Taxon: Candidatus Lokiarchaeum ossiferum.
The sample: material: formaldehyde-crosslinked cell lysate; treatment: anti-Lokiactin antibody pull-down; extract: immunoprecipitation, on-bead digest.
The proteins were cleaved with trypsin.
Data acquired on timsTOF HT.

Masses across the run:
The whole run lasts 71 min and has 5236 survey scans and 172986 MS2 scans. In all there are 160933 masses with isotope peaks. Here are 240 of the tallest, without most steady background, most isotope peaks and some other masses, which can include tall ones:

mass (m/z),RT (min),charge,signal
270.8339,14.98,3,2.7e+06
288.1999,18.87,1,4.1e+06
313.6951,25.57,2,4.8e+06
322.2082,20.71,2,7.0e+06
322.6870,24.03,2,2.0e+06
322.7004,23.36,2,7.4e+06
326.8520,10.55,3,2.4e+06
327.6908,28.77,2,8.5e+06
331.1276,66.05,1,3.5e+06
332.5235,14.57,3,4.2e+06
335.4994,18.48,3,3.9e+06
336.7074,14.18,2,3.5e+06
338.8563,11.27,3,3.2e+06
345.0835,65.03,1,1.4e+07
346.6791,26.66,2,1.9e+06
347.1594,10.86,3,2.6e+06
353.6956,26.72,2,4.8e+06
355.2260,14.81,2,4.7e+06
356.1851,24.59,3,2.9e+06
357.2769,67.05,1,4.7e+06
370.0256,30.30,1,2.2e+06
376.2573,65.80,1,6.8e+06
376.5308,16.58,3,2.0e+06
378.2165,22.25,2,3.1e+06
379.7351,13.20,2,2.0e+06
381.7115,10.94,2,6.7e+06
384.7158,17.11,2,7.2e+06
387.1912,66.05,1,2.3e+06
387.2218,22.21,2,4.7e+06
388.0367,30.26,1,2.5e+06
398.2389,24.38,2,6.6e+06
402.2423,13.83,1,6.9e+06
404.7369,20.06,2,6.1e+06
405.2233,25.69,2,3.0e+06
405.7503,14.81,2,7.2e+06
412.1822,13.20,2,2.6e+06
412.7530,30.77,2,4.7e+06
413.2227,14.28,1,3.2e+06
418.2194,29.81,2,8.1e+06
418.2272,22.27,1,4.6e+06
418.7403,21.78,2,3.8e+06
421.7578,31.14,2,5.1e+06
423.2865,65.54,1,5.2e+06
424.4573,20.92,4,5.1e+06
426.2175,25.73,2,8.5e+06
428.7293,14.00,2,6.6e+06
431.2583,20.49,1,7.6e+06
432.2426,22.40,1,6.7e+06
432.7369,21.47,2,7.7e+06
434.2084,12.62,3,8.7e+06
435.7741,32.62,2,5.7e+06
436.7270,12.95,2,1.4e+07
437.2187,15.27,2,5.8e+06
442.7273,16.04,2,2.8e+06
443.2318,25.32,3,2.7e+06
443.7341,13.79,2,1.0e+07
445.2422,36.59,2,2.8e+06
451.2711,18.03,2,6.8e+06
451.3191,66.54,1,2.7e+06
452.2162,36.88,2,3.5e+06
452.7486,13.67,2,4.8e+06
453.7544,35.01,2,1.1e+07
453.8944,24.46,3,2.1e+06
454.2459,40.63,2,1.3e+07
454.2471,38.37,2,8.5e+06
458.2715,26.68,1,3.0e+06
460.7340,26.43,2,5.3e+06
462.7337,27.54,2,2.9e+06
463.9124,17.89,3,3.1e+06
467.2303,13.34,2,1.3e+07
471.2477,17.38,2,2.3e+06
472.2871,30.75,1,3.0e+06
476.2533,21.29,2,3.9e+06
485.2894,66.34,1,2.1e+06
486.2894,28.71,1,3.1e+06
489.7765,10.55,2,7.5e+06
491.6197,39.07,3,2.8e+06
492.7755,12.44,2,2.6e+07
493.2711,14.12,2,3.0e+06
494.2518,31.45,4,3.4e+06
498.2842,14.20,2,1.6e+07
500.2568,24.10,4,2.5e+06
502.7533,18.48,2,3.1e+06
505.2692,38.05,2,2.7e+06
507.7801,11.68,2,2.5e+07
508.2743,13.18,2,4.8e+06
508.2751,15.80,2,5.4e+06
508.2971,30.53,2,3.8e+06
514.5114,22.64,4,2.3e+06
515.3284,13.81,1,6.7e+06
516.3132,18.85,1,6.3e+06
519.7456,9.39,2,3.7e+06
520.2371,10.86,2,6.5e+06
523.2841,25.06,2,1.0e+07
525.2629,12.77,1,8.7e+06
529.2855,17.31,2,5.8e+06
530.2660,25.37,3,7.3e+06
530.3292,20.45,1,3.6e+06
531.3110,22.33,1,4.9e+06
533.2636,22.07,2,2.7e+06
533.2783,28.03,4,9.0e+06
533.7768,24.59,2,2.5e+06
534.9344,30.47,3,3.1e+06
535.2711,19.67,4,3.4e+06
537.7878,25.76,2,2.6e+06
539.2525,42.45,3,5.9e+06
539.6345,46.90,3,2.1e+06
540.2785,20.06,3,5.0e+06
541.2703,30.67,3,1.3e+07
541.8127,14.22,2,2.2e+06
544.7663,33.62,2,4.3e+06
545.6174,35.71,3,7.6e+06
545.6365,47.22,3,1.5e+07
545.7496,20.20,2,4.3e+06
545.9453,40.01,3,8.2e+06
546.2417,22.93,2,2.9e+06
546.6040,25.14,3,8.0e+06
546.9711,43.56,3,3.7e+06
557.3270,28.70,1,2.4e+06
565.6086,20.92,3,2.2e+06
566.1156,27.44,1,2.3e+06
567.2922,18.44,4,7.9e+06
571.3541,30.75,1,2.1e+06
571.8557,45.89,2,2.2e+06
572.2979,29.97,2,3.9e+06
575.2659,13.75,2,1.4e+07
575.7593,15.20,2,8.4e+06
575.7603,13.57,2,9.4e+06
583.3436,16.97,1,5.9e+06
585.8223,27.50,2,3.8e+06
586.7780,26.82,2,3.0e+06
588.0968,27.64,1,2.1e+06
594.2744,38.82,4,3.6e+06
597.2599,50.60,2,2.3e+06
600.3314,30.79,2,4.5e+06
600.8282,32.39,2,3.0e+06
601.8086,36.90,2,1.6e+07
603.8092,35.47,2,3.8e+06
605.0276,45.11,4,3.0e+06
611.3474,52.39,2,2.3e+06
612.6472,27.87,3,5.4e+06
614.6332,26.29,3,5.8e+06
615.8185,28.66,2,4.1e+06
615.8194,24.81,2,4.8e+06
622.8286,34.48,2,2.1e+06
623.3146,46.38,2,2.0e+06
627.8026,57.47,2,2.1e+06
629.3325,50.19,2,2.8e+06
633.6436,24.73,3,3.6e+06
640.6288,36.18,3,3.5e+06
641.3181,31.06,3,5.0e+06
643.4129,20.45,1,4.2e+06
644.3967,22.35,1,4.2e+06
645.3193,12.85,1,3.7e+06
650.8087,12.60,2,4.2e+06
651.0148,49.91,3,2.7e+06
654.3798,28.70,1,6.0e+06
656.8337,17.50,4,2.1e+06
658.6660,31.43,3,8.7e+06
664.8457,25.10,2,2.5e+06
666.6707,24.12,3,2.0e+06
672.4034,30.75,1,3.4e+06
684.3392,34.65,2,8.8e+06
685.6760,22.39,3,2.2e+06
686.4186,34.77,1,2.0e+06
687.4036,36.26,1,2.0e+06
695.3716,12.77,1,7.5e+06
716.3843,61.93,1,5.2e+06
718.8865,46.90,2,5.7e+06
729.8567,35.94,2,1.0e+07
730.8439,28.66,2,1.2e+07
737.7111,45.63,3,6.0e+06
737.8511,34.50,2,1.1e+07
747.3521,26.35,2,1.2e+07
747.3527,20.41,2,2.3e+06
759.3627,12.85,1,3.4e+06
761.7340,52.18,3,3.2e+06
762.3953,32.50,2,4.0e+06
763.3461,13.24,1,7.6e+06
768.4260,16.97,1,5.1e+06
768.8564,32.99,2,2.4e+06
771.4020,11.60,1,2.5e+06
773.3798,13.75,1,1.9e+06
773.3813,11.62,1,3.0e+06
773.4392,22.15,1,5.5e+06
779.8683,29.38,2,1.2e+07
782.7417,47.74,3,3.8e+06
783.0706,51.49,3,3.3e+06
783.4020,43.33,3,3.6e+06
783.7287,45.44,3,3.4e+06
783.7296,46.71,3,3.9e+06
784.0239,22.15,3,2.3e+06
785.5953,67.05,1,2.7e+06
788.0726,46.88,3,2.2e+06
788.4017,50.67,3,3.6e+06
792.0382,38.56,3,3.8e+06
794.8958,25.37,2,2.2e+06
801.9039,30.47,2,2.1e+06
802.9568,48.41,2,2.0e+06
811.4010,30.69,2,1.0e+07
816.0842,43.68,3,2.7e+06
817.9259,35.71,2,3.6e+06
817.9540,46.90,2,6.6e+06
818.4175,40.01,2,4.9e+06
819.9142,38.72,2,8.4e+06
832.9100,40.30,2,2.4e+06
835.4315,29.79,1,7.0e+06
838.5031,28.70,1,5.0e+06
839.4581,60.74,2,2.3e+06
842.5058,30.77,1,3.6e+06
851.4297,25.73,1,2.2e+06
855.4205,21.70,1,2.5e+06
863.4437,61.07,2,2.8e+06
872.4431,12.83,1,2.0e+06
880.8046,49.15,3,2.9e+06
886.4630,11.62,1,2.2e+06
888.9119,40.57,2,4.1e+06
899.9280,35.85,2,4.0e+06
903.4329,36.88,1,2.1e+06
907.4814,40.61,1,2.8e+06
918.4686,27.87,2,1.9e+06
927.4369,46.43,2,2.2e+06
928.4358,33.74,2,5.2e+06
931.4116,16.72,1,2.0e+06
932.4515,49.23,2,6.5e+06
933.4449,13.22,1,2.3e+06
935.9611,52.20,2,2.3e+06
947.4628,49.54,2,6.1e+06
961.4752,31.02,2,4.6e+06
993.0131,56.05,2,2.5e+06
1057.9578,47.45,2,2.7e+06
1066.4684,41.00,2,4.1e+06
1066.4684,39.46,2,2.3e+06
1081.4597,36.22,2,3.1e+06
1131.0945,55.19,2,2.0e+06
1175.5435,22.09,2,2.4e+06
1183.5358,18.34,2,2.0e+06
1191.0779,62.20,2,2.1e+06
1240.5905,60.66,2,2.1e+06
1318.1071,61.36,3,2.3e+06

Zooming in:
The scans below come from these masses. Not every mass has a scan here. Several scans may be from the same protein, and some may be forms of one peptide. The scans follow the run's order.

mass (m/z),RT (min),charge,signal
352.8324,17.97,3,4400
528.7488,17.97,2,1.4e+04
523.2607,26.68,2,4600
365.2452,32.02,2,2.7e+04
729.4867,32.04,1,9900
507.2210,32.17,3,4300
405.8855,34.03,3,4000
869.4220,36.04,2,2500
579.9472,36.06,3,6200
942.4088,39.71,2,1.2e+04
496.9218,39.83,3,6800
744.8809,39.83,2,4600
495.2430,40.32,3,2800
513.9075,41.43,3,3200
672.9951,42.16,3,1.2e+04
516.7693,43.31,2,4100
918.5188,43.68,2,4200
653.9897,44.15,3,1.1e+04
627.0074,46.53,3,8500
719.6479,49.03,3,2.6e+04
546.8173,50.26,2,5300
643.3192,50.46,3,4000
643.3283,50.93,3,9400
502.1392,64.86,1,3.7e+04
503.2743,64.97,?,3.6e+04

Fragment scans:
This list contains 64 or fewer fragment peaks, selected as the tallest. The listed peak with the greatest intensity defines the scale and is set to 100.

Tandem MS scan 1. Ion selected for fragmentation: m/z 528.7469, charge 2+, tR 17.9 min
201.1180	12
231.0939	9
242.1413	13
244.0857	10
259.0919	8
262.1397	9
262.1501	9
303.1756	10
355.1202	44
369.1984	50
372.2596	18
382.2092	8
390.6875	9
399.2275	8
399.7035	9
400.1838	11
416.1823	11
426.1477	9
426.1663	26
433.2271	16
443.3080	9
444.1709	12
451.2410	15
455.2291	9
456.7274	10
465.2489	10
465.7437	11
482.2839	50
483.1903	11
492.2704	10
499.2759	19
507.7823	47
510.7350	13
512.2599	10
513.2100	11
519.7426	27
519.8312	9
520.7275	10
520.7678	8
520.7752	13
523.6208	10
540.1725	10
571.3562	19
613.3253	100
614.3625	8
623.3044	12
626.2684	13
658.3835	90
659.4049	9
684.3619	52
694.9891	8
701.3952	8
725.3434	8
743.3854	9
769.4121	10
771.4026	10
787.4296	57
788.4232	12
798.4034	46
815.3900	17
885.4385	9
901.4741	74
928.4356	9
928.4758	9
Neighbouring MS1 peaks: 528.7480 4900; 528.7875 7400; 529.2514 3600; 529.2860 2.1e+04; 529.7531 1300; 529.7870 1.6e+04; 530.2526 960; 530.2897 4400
Suggested sequence: EENAMLGHR [99%]
Protein: pyruvate, phosphate dikinase (NEF87_001511, A0ABY6HRP1)
Ions assigned:
* 231.09 = a2
* 259.09 = b2
* 355.12 = b3-H2O
* 369.20 = y3
* 399.70 = y7(2+)
* 426.17 = b4-H2O
* 444.17 = b4
* 465.25 = y4-NH3
* 482.28 = y4
* 519.74 = precursor-H2O(2+)
* 613.33 = y5
* 684.36 = y6
* 798.40 = y7

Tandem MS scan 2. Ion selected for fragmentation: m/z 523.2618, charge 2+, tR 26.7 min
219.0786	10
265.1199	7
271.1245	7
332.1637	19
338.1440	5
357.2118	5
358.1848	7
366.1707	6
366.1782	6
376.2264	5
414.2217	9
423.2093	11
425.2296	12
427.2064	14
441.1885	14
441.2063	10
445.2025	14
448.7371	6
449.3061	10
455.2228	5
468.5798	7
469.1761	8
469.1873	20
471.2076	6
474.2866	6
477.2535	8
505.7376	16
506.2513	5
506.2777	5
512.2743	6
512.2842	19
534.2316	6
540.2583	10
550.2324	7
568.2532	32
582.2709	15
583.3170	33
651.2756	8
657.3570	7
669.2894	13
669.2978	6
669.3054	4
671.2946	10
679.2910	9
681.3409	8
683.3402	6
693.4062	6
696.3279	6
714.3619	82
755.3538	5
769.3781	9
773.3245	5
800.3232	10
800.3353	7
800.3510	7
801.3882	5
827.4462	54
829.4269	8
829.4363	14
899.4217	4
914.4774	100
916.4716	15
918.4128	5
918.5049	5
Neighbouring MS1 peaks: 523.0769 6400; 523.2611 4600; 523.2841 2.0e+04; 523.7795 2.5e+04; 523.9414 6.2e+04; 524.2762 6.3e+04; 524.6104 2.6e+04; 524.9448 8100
Suggested sequence: MSIMAHEVK [99%]
Protein: DNA-directed RNA polymerase subunit Rpo1N (rpo1N, A0ABY6HPN1)
Ions assigned:
* 219.08 = b2
* 332.16 = b3
* 338.14 = int. AHE
* 357.21 = y3-H2O
* 366.18 = int. HEV
* 414.22 = y7(2+)
* 441.21 = b8-H2O(2+)
* 445.20 = b4-H2O
* 448.74 = y8-H2O(2+)
* 469.19 = int. MAHE
* 512.28 = y4
* 534.23 = b5
* 583.32 = y5
* 671.29 = b6
* 714.36 = y6
* 800.34 = b7
* 827.45 = y7
* 899.42 = b8
* 914.48 = y8

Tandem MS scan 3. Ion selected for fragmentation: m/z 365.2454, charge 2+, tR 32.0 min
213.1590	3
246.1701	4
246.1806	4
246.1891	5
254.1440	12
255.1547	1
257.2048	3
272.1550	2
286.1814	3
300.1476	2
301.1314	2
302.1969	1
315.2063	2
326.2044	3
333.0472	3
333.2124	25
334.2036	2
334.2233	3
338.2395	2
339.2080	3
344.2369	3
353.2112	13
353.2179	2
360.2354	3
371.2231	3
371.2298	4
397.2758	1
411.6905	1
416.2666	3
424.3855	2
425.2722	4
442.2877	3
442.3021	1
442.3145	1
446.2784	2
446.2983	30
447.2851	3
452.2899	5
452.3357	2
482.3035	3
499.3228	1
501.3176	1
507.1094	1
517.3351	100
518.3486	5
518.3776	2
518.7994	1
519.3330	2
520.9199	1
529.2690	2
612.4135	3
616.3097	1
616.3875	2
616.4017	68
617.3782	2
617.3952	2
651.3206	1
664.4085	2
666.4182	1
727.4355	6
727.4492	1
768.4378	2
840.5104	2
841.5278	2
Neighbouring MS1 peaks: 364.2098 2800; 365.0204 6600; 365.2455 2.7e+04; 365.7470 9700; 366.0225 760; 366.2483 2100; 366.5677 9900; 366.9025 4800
Suggested sequence: LVAISVK [98%]
Protein: pyruvate, phosphate dikinase (NEF87_001511, A0ABY6HRP1)
Ions assigned:
* 213.16 = b2
* 246.18 = y2
* 333.21 = y3
* 371.23 = int. VAIS
* 397.28 = b4
* 446.30 = y4
* 499.32 = y5-H2O
* 517.34 = y5
* 616.40 = y6

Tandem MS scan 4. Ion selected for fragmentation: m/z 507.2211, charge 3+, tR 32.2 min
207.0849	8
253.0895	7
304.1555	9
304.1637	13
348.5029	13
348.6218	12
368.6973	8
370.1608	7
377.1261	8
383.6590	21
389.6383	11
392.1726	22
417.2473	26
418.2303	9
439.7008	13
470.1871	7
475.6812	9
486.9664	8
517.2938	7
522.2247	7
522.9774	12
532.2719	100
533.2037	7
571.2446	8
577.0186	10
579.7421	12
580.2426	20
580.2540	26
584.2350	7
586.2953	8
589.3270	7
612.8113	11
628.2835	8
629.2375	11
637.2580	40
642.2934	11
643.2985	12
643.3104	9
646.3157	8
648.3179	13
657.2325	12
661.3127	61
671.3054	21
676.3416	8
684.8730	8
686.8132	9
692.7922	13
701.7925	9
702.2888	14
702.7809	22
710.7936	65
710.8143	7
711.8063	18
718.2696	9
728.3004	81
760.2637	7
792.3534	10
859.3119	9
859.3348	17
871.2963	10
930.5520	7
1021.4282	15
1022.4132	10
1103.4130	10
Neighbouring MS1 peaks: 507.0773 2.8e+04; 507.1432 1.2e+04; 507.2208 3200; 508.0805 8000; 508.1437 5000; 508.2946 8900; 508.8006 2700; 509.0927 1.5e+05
Suggested sequence: VFDHDNMEDLER [99%]
Protein: 8-amino-7-oxononanoate synthase (NEF87_001471, A0ABY6HP34)
Ions assigned:
* 304.16 = y2
* 417.25 = y3
* 532.27 = y4
* 579.74 = y9(2+)
* 637.26 = y10(2+)
* 643.31 = y5-H2O
* 661.31 = y5
* 701.79 = y11-H2O(2+)
* 702.29 = y11-NH3(2+)
* 710.79 = y11(2+)
* 728.30 = b6
* 792.35 = y6
* 859.33 = b7
* 1021.43 = y8
* 1103.41 = b9

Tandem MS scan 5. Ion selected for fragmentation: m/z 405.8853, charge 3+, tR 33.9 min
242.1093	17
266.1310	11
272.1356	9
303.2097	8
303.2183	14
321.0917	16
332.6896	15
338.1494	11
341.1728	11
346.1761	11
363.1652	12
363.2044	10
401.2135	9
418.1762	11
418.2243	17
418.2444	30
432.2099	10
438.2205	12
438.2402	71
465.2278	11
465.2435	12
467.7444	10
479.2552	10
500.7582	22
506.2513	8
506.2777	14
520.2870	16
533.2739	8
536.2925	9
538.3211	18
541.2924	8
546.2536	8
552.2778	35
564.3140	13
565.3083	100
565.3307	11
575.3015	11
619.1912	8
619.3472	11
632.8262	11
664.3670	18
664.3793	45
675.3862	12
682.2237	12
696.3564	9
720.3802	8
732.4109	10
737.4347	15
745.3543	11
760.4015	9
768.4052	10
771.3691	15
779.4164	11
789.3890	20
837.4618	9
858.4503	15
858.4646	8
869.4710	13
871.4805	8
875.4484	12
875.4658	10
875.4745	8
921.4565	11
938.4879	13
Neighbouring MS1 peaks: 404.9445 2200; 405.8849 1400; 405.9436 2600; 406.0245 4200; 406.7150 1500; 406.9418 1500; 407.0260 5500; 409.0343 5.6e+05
Suggested sequence: SPGVPNVFDRK [99%]
Protein: DNA-directed RNA polymerase subunit Rpo1N (rpo1N, A0ABY6HPN1)
Ions assigned:
* 242.11 = b3
* 303.21 = y2
* 332.69 = y5(2+)
* 401.21 = y3-NH3
* 418.24 = y3
* 438.24 = b5
* 465.24 = int. PGVPN
* 479.26 = y8-NH3(2+)
* 552.28 = b6
* 564.31 = int. PGVPNV
* 565.31 = y4
* 664.38 = y5
* 760.40 = y6-H2O
* 858.45 = y7-NH3
* 875.47 = y7

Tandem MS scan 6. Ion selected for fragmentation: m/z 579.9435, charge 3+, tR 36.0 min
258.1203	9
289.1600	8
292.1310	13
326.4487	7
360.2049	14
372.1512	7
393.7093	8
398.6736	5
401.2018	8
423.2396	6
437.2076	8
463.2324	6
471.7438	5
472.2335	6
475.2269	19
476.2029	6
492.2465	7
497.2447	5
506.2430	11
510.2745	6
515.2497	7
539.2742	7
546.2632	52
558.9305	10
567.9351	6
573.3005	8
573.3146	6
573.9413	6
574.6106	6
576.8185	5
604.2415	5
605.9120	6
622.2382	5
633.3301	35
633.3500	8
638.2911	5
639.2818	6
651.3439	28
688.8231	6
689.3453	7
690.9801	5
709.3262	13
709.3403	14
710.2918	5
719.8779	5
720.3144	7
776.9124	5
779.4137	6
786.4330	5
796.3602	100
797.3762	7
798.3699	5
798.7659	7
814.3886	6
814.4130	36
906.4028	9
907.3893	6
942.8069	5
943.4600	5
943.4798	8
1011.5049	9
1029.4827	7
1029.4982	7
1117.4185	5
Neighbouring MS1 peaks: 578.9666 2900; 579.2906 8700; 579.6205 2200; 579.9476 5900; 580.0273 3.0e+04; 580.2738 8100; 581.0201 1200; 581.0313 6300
Suggested sequence: DIHATIYQSYADANR [99%]
Protein: DNA-directed RNA polymerase subunit Rpo1N (rpo1N, A0ABY6HPN1)
Ions assigned:
* 289.16 = y2
* 292.13 = int. YQ
* 360.20 = y3
* 372.15 = int. ADAN
* 437.21 = b4
* 463.23 = b8-NH3(2+)
* 471.74 = b8(2+)
* 475.23 = y4
* 492.25 = int. IYQS
* 506.24 = b9-H2O(2+)
* 515.25 = b9(2+)
* 546.26 = y5
* 573.94 = precursor-H2O(3+)
* 633.33 = b6-H2O
* 651.34 = b6
* 709.33 = y6
* 796.36 = y7
* 814.41 = b7
* 906.40 = y8-H2O
* 907.39 = y8-NH3
* 1011.50 = b9-H2O
* 1029.50 = b9

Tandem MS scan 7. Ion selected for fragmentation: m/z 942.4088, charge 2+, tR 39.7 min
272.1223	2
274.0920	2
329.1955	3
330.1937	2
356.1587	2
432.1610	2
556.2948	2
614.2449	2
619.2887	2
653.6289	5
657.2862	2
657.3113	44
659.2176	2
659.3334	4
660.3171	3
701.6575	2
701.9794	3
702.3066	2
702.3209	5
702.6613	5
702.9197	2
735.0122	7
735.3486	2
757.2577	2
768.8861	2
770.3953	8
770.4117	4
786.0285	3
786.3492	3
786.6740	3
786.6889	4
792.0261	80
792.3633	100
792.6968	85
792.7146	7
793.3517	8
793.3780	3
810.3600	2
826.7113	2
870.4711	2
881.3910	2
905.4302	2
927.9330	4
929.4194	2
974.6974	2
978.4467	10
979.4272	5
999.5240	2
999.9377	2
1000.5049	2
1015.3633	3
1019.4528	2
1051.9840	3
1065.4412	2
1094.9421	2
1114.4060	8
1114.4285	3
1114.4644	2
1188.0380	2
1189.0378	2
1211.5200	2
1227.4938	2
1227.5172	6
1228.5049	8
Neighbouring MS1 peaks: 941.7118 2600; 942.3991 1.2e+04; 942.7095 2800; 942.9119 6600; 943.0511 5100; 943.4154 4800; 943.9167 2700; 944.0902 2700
Suggested sequence: AYYDEDEEVLPC(+57.02)APGR [90%]
Protein: DNA-directed RNA polymerase subunit Rpo1N (rpo1N, A0ABY6HPN1)
Ions assigned:
* 329.20 = y3
* 657.31 = y6
* 757.26 = b6
* 770.40 = y7
* 1015.36 = b8
* 1114.43 = b9
* 1227.49 = b10

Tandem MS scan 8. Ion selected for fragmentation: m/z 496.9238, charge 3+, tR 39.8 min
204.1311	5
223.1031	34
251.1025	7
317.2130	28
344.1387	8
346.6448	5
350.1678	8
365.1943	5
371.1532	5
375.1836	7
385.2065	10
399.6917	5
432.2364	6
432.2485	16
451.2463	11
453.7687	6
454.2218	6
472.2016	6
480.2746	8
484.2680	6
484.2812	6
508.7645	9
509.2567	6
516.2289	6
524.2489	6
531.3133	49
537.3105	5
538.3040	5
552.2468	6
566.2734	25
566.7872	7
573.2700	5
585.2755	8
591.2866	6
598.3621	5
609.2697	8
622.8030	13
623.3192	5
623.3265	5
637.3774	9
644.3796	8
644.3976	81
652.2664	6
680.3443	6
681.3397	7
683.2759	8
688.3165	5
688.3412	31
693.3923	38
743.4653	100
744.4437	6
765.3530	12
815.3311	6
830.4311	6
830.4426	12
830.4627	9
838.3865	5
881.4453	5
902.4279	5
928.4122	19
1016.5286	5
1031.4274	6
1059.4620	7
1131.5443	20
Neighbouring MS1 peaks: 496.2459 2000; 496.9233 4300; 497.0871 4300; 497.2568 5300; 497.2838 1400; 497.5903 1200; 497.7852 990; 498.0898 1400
Suggested sequence: LMIDDAHGVGYLGK [99%]
Protein: 8-amino-7-oxononanoate synthase (NEF87_001471, A0ABY6HP34)
Ions assigned:
* 204.13 = y2
* 317.21 = y3
* 365.19 = int. AHGV
* 451.25 = y9(2+)
* 480.27 = y4
* 508.76 = y10(2+)
* 537.31 = y5
* 566.27 = y11(2+)
* 688.34 = y13(2+)
* 693.39 = y7
* 830.44 = y8
* 1016.53 = y10
* 1131.54 = y11
Further peaks fit a co-eluting peptide: SYVLVDGIK [z=2] - b2 251.10, b3 350.17, y5 531.31, y6 644.40, y7 743.47

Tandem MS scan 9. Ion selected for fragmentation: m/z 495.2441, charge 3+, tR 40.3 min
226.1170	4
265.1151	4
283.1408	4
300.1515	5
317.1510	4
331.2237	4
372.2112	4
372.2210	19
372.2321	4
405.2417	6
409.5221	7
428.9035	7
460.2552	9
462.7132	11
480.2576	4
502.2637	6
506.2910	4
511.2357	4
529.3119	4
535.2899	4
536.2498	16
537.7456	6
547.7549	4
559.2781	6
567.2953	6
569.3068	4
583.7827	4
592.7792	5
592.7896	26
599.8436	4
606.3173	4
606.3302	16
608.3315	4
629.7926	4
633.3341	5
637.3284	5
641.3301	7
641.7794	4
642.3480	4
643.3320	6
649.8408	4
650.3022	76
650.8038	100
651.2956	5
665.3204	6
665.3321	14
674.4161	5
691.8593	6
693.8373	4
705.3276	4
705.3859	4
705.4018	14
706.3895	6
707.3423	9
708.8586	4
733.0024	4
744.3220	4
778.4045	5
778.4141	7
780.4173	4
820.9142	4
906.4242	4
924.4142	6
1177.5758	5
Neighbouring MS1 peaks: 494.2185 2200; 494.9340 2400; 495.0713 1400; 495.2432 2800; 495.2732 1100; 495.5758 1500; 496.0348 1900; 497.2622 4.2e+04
Suggested sequence: AIDLFYEGDERR [99%]
Protein: 8-amino-7-oxononanoate synthase (NEF87_001471, A0ABY6HP34)
Ions assigned:
* 300.15 = b3
* 331.22 = y2
* 460.26 = y3
* 462.71 = y7(2+)
* 536.25 = y8(2+)
* 583.78 = y9-H2O(2+)
* 592.79 = y9(2+)
* 641.78 = y10-NH3(2+)
* 650.30 = y10(2+)
* 650.80 = y10(2+) M+1
* 744.32 = y6-NH3
* 906.42 = y7-H2O
* 924.41 = y7

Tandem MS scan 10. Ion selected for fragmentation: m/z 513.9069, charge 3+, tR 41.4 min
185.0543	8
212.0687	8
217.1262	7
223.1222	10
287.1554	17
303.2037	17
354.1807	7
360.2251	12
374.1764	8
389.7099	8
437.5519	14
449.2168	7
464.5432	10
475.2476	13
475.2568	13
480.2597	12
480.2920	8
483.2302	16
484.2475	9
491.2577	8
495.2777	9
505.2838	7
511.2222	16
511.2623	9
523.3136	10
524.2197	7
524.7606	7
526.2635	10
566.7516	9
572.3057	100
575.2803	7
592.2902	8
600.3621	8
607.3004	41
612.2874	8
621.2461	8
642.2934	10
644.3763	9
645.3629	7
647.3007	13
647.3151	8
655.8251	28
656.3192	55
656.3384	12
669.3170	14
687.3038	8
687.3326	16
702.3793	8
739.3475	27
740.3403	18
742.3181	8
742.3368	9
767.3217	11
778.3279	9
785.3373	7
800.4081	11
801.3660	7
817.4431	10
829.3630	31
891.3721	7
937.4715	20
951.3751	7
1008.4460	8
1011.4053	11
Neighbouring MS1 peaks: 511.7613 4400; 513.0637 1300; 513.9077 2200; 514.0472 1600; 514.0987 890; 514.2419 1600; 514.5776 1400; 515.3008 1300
Suggested sequence: DNPFEHLDPN(+0.98)GVGK [99%]
Protein: pyruvate, phosphate dikinase (NEF87_001511, A0ABY6HRP1)
Ions assigned:
* 212.07 = b2-H2O
* 303.20 = y3
* 360.23 = y4
* 437.55 = y12(3+)
* 475.25 = y5
* 524.76 = y10-H2O(2+)
* 572.31 = y6
* 607.30 = y11(2+)
* 647.32 = y12-NH3(2+)
* 655.83 = y12(2+)
* 669.32 = y7-H2O
* 687.33 = y7
* 739.35 = int. PFEHLD
* 937.47 = y9

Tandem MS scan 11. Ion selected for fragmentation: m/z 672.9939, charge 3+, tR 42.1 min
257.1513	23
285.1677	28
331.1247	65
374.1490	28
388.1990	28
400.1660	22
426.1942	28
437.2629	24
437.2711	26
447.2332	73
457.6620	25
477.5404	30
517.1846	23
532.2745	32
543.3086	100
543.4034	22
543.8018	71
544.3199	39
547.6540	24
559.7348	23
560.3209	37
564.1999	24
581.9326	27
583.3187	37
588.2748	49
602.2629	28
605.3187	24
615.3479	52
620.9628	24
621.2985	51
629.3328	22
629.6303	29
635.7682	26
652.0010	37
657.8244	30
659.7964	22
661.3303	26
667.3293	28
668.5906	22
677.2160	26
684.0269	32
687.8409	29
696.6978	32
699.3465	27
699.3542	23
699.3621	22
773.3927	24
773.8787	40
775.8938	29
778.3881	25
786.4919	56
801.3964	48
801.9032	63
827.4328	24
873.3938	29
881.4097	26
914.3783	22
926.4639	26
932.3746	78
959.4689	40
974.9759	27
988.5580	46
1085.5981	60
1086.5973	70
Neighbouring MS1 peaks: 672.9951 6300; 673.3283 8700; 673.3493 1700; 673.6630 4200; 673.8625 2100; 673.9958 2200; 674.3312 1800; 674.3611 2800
Suggested sequence: VGVC(+57.02)GETGGDPDSILLYHK [99%]
Protein: pyruvate, phosphate dikinase (NEF87_001511, A0ABY6HRP1)
Ions assigned:
* 331.12 = int. TGGD
* 374.15 = int. GVC(+57.02)G
* 437.26 = y7(2+)
* 447.23 = y3
* 543.31 = y9(2+)
* 560.32 = y4
* 602.26 = b6
* 620.96 = y17(3+)
* 621.30 = y17(3+) M+1
* 629.33 = y11(2+)
* 667.33 = precursor-NH3(3+)
* 699.35 = y13-H2O(2+)
* 786.49 = y6
* 801.40 = y15(2+)
* 801.90 = y15(2+) M+1
* 881.41 = y16(2+)
* 914.38 = b10-H2O
* 932.37 = b10
* 959.47 = y18(2+)
* 988.56 = y8
* 1085.60 = y9
* 1086.60 = y9 M+1

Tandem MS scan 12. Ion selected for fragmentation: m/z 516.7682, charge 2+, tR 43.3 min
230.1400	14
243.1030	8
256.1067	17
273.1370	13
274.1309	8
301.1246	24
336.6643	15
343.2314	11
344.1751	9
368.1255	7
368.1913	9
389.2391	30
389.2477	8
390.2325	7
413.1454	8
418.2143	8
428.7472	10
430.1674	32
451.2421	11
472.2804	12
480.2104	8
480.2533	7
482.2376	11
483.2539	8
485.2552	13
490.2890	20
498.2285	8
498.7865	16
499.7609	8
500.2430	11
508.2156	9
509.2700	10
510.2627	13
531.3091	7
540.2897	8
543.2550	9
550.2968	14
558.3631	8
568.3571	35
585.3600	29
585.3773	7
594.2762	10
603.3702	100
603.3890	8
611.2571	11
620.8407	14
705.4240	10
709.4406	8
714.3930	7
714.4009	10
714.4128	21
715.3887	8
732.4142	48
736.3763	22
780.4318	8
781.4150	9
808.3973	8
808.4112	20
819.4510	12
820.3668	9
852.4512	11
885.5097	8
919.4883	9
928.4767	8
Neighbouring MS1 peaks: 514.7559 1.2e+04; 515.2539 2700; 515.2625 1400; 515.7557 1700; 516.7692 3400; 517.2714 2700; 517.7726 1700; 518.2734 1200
Suggested sequence: NWELTKLE [95%]
Protein: DNA-directed RNA polymerase subunit Rpo1N (rpo1N, A0ABY6HPN1)
Ions assigned:
* 273.14 = a2
* 301.12 = b2
* 343.23 = int. LTK
* 389.24 = y3
* 413.15 = b3-NH3
* 430.17 = b3
* 451.24 = y7-NH3(2+)
* 472.28 = y4-H2O
* 490.29 = y4
* 543.26 = b4
* 585.36 = y5-H2O
* 603.37 = y5
* 714.40 = y6-H2O
* 715.39 = y6-NH3
* 732.41 = y6

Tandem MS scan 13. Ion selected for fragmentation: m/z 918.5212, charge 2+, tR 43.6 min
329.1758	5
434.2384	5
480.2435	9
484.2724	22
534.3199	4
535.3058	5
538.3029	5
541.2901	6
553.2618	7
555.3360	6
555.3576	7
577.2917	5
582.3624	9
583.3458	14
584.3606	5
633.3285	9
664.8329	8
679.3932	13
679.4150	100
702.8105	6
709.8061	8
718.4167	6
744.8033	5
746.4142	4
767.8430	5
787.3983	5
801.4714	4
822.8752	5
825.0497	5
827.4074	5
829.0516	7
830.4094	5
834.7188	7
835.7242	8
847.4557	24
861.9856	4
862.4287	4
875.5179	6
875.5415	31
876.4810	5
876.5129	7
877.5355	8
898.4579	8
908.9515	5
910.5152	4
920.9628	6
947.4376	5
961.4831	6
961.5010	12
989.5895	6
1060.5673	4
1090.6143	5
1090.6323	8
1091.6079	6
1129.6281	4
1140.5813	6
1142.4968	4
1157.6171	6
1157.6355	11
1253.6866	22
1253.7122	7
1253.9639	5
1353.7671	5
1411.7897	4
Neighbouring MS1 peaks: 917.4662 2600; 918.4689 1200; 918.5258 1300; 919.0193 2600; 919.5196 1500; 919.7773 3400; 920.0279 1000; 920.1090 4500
Suggested sequence: LIEAGVYTNPVPPPAAVK [90%]
Protein: 8-amino-7-oxononanoate synthase (NEF87_001471, A0ABY6HP34)
Ions assigned:
* 434.24 = int. PPPAA
* 484.27 = b5
* 582.36 = y6
* 583.35 = b6
* 679.42 = y7
* 718.42 = a7
* 746.41 = b7
* 847.46 = b8
* 861.99 = y17(2+)
* 875.54 = y9
* 961.50 = b9
* 989.59 = y10
* 1090.63 = y11
* 1129.63 = a11
* 1140.58 = b11-NH3
* 1157.62 = b11
* 1253.69 = y12

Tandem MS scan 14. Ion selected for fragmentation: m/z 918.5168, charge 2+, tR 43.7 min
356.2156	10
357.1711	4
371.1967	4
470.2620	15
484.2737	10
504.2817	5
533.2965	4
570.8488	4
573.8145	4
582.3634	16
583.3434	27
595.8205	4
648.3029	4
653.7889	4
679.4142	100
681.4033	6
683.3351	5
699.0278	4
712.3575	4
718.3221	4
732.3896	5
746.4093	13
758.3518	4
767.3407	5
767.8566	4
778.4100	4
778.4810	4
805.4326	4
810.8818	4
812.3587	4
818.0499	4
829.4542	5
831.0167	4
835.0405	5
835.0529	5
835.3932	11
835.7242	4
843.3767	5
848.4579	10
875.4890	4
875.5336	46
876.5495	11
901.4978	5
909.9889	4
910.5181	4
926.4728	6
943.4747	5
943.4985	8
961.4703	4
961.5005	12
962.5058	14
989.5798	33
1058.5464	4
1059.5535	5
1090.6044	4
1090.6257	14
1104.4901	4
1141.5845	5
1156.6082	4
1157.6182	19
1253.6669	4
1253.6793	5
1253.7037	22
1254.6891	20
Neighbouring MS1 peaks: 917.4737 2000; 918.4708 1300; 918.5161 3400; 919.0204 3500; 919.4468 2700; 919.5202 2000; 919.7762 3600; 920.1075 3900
Same precursor as scan 13 and at about the same time. Shared peaks include scan 13's b9, b11, y6, y7, y9, y10, y11 and y12.
Suggested sequence: LIEAGVYTNPVPPPAAVK [99%]
Protein: 8-amino-7-oxononanoate synthase (NEF87_001471, A0ABY6HP34)
Ions assigned:
* 356.22 = b3
* 484.27 = b5
* 582.36 = y6
* 583.34 = b6
* 679.41 = y7
* 732.39 = y15-NH3(2+)
* 746.41 = b7
* 778.48 = y8
* 805.43 = y16(2+)
* 829.45 = b8-H2O
* 875.53 = y9
* 909.99 = precursor-NH3(2+)
* 943.50 = b9-H2O
* 961.50 = b9
* 962.51 = b9 M+1
* 989.58 = y10
* 1058.55 = b10
* 1059.55 = b10 M+1
* 1090.63 = y11
* 1157.62 = b11
* 1253.68 = y12
* 1254.69 = b12

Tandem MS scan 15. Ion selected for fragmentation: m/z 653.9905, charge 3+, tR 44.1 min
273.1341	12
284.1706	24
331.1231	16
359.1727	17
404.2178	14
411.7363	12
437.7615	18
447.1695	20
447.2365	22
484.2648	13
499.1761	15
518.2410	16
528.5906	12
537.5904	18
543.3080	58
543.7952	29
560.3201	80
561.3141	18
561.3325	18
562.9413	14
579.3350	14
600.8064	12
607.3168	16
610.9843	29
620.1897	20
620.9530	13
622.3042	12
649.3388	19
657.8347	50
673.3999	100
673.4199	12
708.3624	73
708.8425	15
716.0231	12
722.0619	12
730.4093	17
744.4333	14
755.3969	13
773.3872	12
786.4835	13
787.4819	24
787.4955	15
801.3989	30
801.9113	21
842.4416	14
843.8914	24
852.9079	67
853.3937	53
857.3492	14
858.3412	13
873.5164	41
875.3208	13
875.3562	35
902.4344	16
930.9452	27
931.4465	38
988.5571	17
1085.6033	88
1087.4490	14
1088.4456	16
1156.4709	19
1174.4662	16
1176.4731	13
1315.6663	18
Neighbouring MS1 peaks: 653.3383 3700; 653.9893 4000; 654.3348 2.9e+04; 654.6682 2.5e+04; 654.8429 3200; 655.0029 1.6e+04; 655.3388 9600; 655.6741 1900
Compared with scan 11, this peptide measures about 57.01 Da lighter. The peaks in common include that scan's y3, y4, y6, y8, y9, y9(2+) and y15(2+). Shifted by that mass, divided by the ion's charge: scan 11's b10 to 875.36, y16(2+) to 852.91, y18(2+) to 930.95.
Suggested sequence: VGVCGETGGDPDSILLYHK [99%]
Protein: pyruvate, phosphate dikinase (NEF87_001511, A0ABY6HRP1)
Ions assigned:
* 284.17 = y2
* 331.12 = int. TGGD
* 359.17 = b4
* 447.24 = y3
* 543.31 = y9(2+)
* 560.32 = y4
* 600.81 = y10(2+)
* 657.83 = y12(2+)
* 673.40 = y5
* 708.36 = y13(2+)
* 786.48 = y6
* 801.40 = y15(2+)
* 843.89 = y16-H2O(2+)
* 852.91 = y16(2+)
* 857.35 = b10-H2O
* 873.52 = y7
* 875.36 = b10
* 902.43 = y17(2+)
* 930.95 = y18(2+)
* 931.45 = y18(2+) M+1
* 988.56 = y8
* 1085.60 = y9
* 1087.45 = b12
* 1088.45 = b12 M+1
* 1156.47 = b13-H2O
* 1174.47 = b13

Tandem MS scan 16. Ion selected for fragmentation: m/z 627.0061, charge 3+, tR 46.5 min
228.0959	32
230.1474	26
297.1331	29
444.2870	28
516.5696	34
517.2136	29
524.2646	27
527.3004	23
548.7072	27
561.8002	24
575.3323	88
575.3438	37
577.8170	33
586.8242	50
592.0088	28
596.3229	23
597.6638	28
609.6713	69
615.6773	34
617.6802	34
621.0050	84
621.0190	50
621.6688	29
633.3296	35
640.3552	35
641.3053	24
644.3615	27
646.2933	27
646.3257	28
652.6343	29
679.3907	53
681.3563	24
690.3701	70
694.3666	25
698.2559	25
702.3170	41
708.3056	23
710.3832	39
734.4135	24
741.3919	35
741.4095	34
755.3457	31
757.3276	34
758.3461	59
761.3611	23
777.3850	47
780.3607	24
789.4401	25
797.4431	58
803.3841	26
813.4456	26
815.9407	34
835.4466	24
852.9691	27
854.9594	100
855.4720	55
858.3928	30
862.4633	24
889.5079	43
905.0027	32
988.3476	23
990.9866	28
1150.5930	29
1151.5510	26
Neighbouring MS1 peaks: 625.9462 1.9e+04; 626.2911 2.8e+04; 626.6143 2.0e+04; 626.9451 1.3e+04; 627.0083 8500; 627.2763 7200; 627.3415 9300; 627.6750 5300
Suggested sequence: AVDLTTKPFSSLTIEEK [65%]
Protein: DNA-directed RNA polymerase subunit Rpo1N (rpo1N, A0ABY6HPN1), if the peptide is right
Ions assigned:
* 621.01 = precursor-H2O(3+)
* 681.36 = b13(2+)
* 690.37 = y12(2+)
* 797.44 = y14(2+)
* 854.96 = y15(2+)
* 1150.59 = y10

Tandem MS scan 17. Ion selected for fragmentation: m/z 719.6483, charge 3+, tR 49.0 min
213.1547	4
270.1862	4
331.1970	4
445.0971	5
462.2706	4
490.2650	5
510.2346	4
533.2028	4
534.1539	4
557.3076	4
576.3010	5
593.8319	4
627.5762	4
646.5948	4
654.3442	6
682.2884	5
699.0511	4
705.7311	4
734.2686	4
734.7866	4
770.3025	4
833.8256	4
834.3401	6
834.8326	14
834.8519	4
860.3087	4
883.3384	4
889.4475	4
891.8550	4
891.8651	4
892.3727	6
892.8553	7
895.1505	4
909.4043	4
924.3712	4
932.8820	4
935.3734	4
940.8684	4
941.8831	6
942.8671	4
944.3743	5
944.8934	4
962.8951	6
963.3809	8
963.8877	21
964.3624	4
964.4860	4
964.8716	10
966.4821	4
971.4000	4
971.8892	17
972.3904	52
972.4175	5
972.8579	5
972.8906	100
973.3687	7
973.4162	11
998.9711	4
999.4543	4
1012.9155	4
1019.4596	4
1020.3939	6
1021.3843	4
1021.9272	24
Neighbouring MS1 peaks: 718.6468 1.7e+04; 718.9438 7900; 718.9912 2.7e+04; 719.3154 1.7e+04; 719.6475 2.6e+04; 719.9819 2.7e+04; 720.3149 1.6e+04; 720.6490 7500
Suggested sequence: not identified

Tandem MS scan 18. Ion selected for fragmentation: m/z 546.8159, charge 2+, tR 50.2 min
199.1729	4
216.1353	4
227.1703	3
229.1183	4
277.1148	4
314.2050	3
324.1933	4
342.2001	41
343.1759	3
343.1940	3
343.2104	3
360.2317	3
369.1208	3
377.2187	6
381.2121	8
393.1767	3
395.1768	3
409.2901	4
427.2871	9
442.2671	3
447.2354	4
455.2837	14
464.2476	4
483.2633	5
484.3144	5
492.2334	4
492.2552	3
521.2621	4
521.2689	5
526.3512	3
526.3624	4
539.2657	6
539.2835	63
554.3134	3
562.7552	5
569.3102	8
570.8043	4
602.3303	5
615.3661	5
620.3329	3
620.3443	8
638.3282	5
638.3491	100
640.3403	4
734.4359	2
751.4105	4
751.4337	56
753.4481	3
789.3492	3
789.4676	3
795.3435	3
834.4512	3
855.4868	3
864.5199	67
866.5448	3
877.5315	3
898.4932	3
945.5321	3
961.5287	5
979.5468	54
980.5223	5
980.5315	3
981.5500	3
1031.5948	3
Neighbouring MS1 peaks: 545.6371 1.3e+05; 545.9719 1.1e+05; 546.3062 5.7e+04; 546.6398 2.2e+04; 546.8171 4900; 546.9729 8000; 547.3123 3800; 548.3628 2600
Suggested sequence: IDLLVGTFSK [99%]
Protein: 8-amino-7-oxononanoate synthase (NEF87_001471, A0ABY6HP34)
Ions assigned:
* 216.14 = y2-H2O
* 229.12 = b2
* 314.21 = a3
* 324.19 = b3-H2O
* 342.20 = b3
* 381.21 = y3
* 393.18 = int. GTFS
* 455.28 = b4
* 464.25 = y4-H2O
* 521.27 = y5-H2O
* 539.28 = y5
* 620.34 = y6-H2O
* 638.35 = y6
* 751.43 = y7
* 864.52 = y8
* 961.53 = y9-H2O
* 979.55 = y9

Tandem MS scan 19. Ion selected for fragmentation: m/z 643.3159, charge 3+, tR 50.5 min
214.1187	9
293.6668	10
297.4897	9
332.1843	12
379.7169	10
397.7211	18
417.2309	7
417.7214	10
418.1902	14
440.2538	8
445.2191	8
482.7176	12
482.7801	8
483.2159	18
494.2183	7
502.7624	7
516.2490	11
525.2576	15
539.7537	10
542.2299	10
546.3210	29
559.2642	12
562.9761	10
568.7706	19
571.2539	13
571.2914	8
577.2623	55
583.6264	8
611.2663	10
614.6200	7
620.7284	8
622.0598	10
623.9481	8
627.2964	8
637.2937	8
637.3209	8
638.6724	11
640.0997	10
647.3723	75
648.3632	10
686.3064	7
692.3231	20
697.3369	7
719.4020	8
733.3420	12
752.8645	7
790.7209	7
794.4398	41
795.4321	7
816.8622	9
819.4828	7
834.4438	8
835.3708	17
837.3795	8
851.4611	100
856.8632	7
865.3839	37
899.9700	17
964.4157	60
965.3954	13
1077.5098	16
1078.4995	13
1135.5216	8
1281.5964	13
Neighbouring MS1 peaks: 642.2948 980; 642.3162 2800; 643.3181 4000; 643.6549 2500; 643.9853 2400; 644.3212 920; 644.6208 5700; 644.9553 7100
Suggested sequence: MFRDGLDELGFTTIQGK [90%]
Protein: 8-amino-7-oxononanoate synthase (NEF87_001471, A0ABY6HP34)
Ions assigned:
* 397.72 = y7(2+)
* 417.23 = y8-H2O(2+)
* 417.72 = y8-NH3(2+)
* 418.19 = b7(2+)
* 482.72 = b8(2+)
* 482.78 = y9(2+)
* 546.32 = y5
* 637.32 = precursor-H2O(3+)
* 647.37 = y6
* 733.34 = b13-H2O(2+)
* 794.44 = y7
* 834.44 = y8-NH3
* 835.37 = b7
* 851.46 = y8
* 964.42 = b8
* 1077.51 = b9
* 1281.60 = b11

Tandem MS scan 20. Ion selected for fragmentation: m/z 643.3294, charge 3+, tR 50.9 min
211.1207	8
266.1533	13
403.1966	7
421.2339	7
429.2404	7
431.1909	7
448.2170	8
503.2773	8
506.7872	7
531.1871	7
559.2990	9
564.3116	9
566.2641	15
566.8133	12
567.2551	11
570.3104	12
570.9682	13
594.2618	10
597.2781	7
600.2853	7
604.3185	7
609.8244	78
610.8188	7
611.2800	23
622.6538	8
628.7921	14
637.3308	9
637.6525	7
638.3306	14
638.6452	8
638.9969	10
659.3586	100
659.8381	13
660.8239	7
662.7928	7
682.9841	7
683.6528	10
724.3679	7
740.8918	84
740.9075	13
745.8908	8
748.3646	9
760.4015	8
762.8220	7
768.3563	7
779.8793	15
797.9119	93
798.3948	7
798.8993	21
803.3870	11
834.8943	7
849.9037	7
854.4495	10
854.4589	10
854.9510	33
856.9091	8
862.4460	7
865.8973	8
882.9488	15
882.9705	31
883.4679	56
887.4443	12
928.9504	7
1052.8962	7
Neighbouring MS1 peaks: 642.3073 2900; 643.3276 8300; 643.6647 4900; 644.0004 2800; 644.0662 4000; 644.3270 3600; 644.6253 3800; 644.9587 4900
Suggested sequence: YGLNYVSCSPFRVPVAR [90%]
Protein: pyruvate, phosphate dikinase (NEF87_001511, A0ABY6HRP1)
Ions assigned:
* 431.19 = b4-NH3
* 448.22 = b4
* 594.26 = b5-NH3
* 609.82 = y11(2+)
* 611.28 = b5
* 637.33 = precursor-H2O(3+)
* 637.65 = precursor-NH3(3+)
* 659.36 = y12(2+)
* 740.89 = y13(2+)
* 797.91 = y14(2+)
* 854.45 = y15(2+)
* 882.97 = y16(2+)
* 883.47 = y16(2+) M+1

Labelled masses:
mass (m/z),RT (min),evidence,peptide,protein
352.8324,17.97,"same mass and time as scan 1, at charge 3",EENAMLGHR,"pyruvate, phosphate dikinase (A0ABY6HRP1)"
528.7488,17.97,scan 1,EENAMLGHR,"pyruvate, phosphate dikinase (A0ABY6HRP1)"
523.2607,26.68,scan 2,MSIMAHEVK,rpo1N
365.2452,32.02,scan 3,LVAISVK,"pyruvate, phosphate dikinase (A0ABY6HRP1)"
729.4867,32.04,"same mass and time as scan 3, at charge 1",LVAISVK,"pyruvate, phosphate dikinase (A0ABY6HRP1)"
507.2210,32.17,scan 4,VFDHDNMEDLER,8-amino-7-oxononanoate synthase (A0ABY6HP34)
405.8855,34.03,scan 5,SPGVPNVFDRK,rpo1N
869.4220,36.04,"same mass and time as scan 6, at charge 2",DIHATIYQSYADANR,rpo1N
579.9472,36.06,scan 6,DIHATIYQSYADANR,rpo1N
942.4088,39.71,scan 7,AYYDEDEEVLPC(+57.02)APGR,rpo1N
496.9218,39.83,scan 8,LMIDDAHGVGYLGK,8-amino-7-oxononanoate synthase (A0ABY6HP34)
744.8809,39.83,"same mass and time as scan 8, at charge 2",LMIDDAHGVGYLGK,8-amino-7-oxononanoate synthase (A0ABY6HP34)
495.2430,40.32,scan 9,AIDLFYEGDERR,8-amino-7-oxononanoate synthase (A0ABY6HP34)
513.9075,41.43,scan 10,DNPFEHLDPN(+0.98)GVGK,"pyruvate, phosphate dikinase (A0ABY6HRP1)"
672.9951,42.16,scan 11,VGVC(+57.02)GETGGDPDSILLYHK,"pyruvate, phosphate dikinase (A0ABY6HRP1)"
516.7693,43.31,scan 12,NWELTKLE,rpo1N
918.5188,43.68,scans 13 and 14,LIEAGVYTNPVPPPAAVK,8-amino-7-oxononanoate synthase (A0ABY6HP34)
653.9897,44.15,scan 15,VGVCGETGGDPDSILLYHK,"pyruvate, phosphate dikinase (A0ABY6HRP1)"
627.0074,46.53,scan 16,AVDLTTKPFSSLTIEEK (uncertain),"rpo1N, if the peptide is right"
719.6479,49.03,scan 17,unassigned,-
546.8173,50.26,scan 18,IDLLVGTFSK,8-amino-7-oxononanoate synthase (A0ABY6HP34)
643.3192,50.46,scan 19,MFRDGLDELGFTTIQGK,8-amino-7-oxononanoate synthase (A0ABY6HP34)
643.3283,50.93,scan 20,YGLNYVSCSPFRVPVAR,"pyruvate, phosphate dikinase (A0ABY6HRP1)"
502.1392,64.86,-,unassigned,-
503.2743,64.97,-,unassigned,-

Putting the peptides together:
- Scans 1, 3, 10, 11, 15 and 20: 5 peptides of pyruvate, phosphate dikinase (NEF87_001511, A0ABY6HRP1). These scans cover residues 668-676, 813-833 and 844-879 of its 894 residues.
- Scans 2, 5, 6, 7 and 12: 5 peptides of DNA-directed RNA polymerase subunit Rpo1N (rpo1N, A0ABY6HPN1). These scans cover residues 403-411, 490-500, 648-662, 666-681 and 1019-1026 of its 1026 residues. Scan 16 may belong here too.
- Scans 4, 8, 9, 13, 14, 18 and 19: 6 peptides of 8-amino-7-oxononanoate synthase (NEF87_001471, A0ABY6HP34). These scans cover residues 171-182, 224-237, 252-261, 304-315, 324-340 and 361-378 of its 415 residues.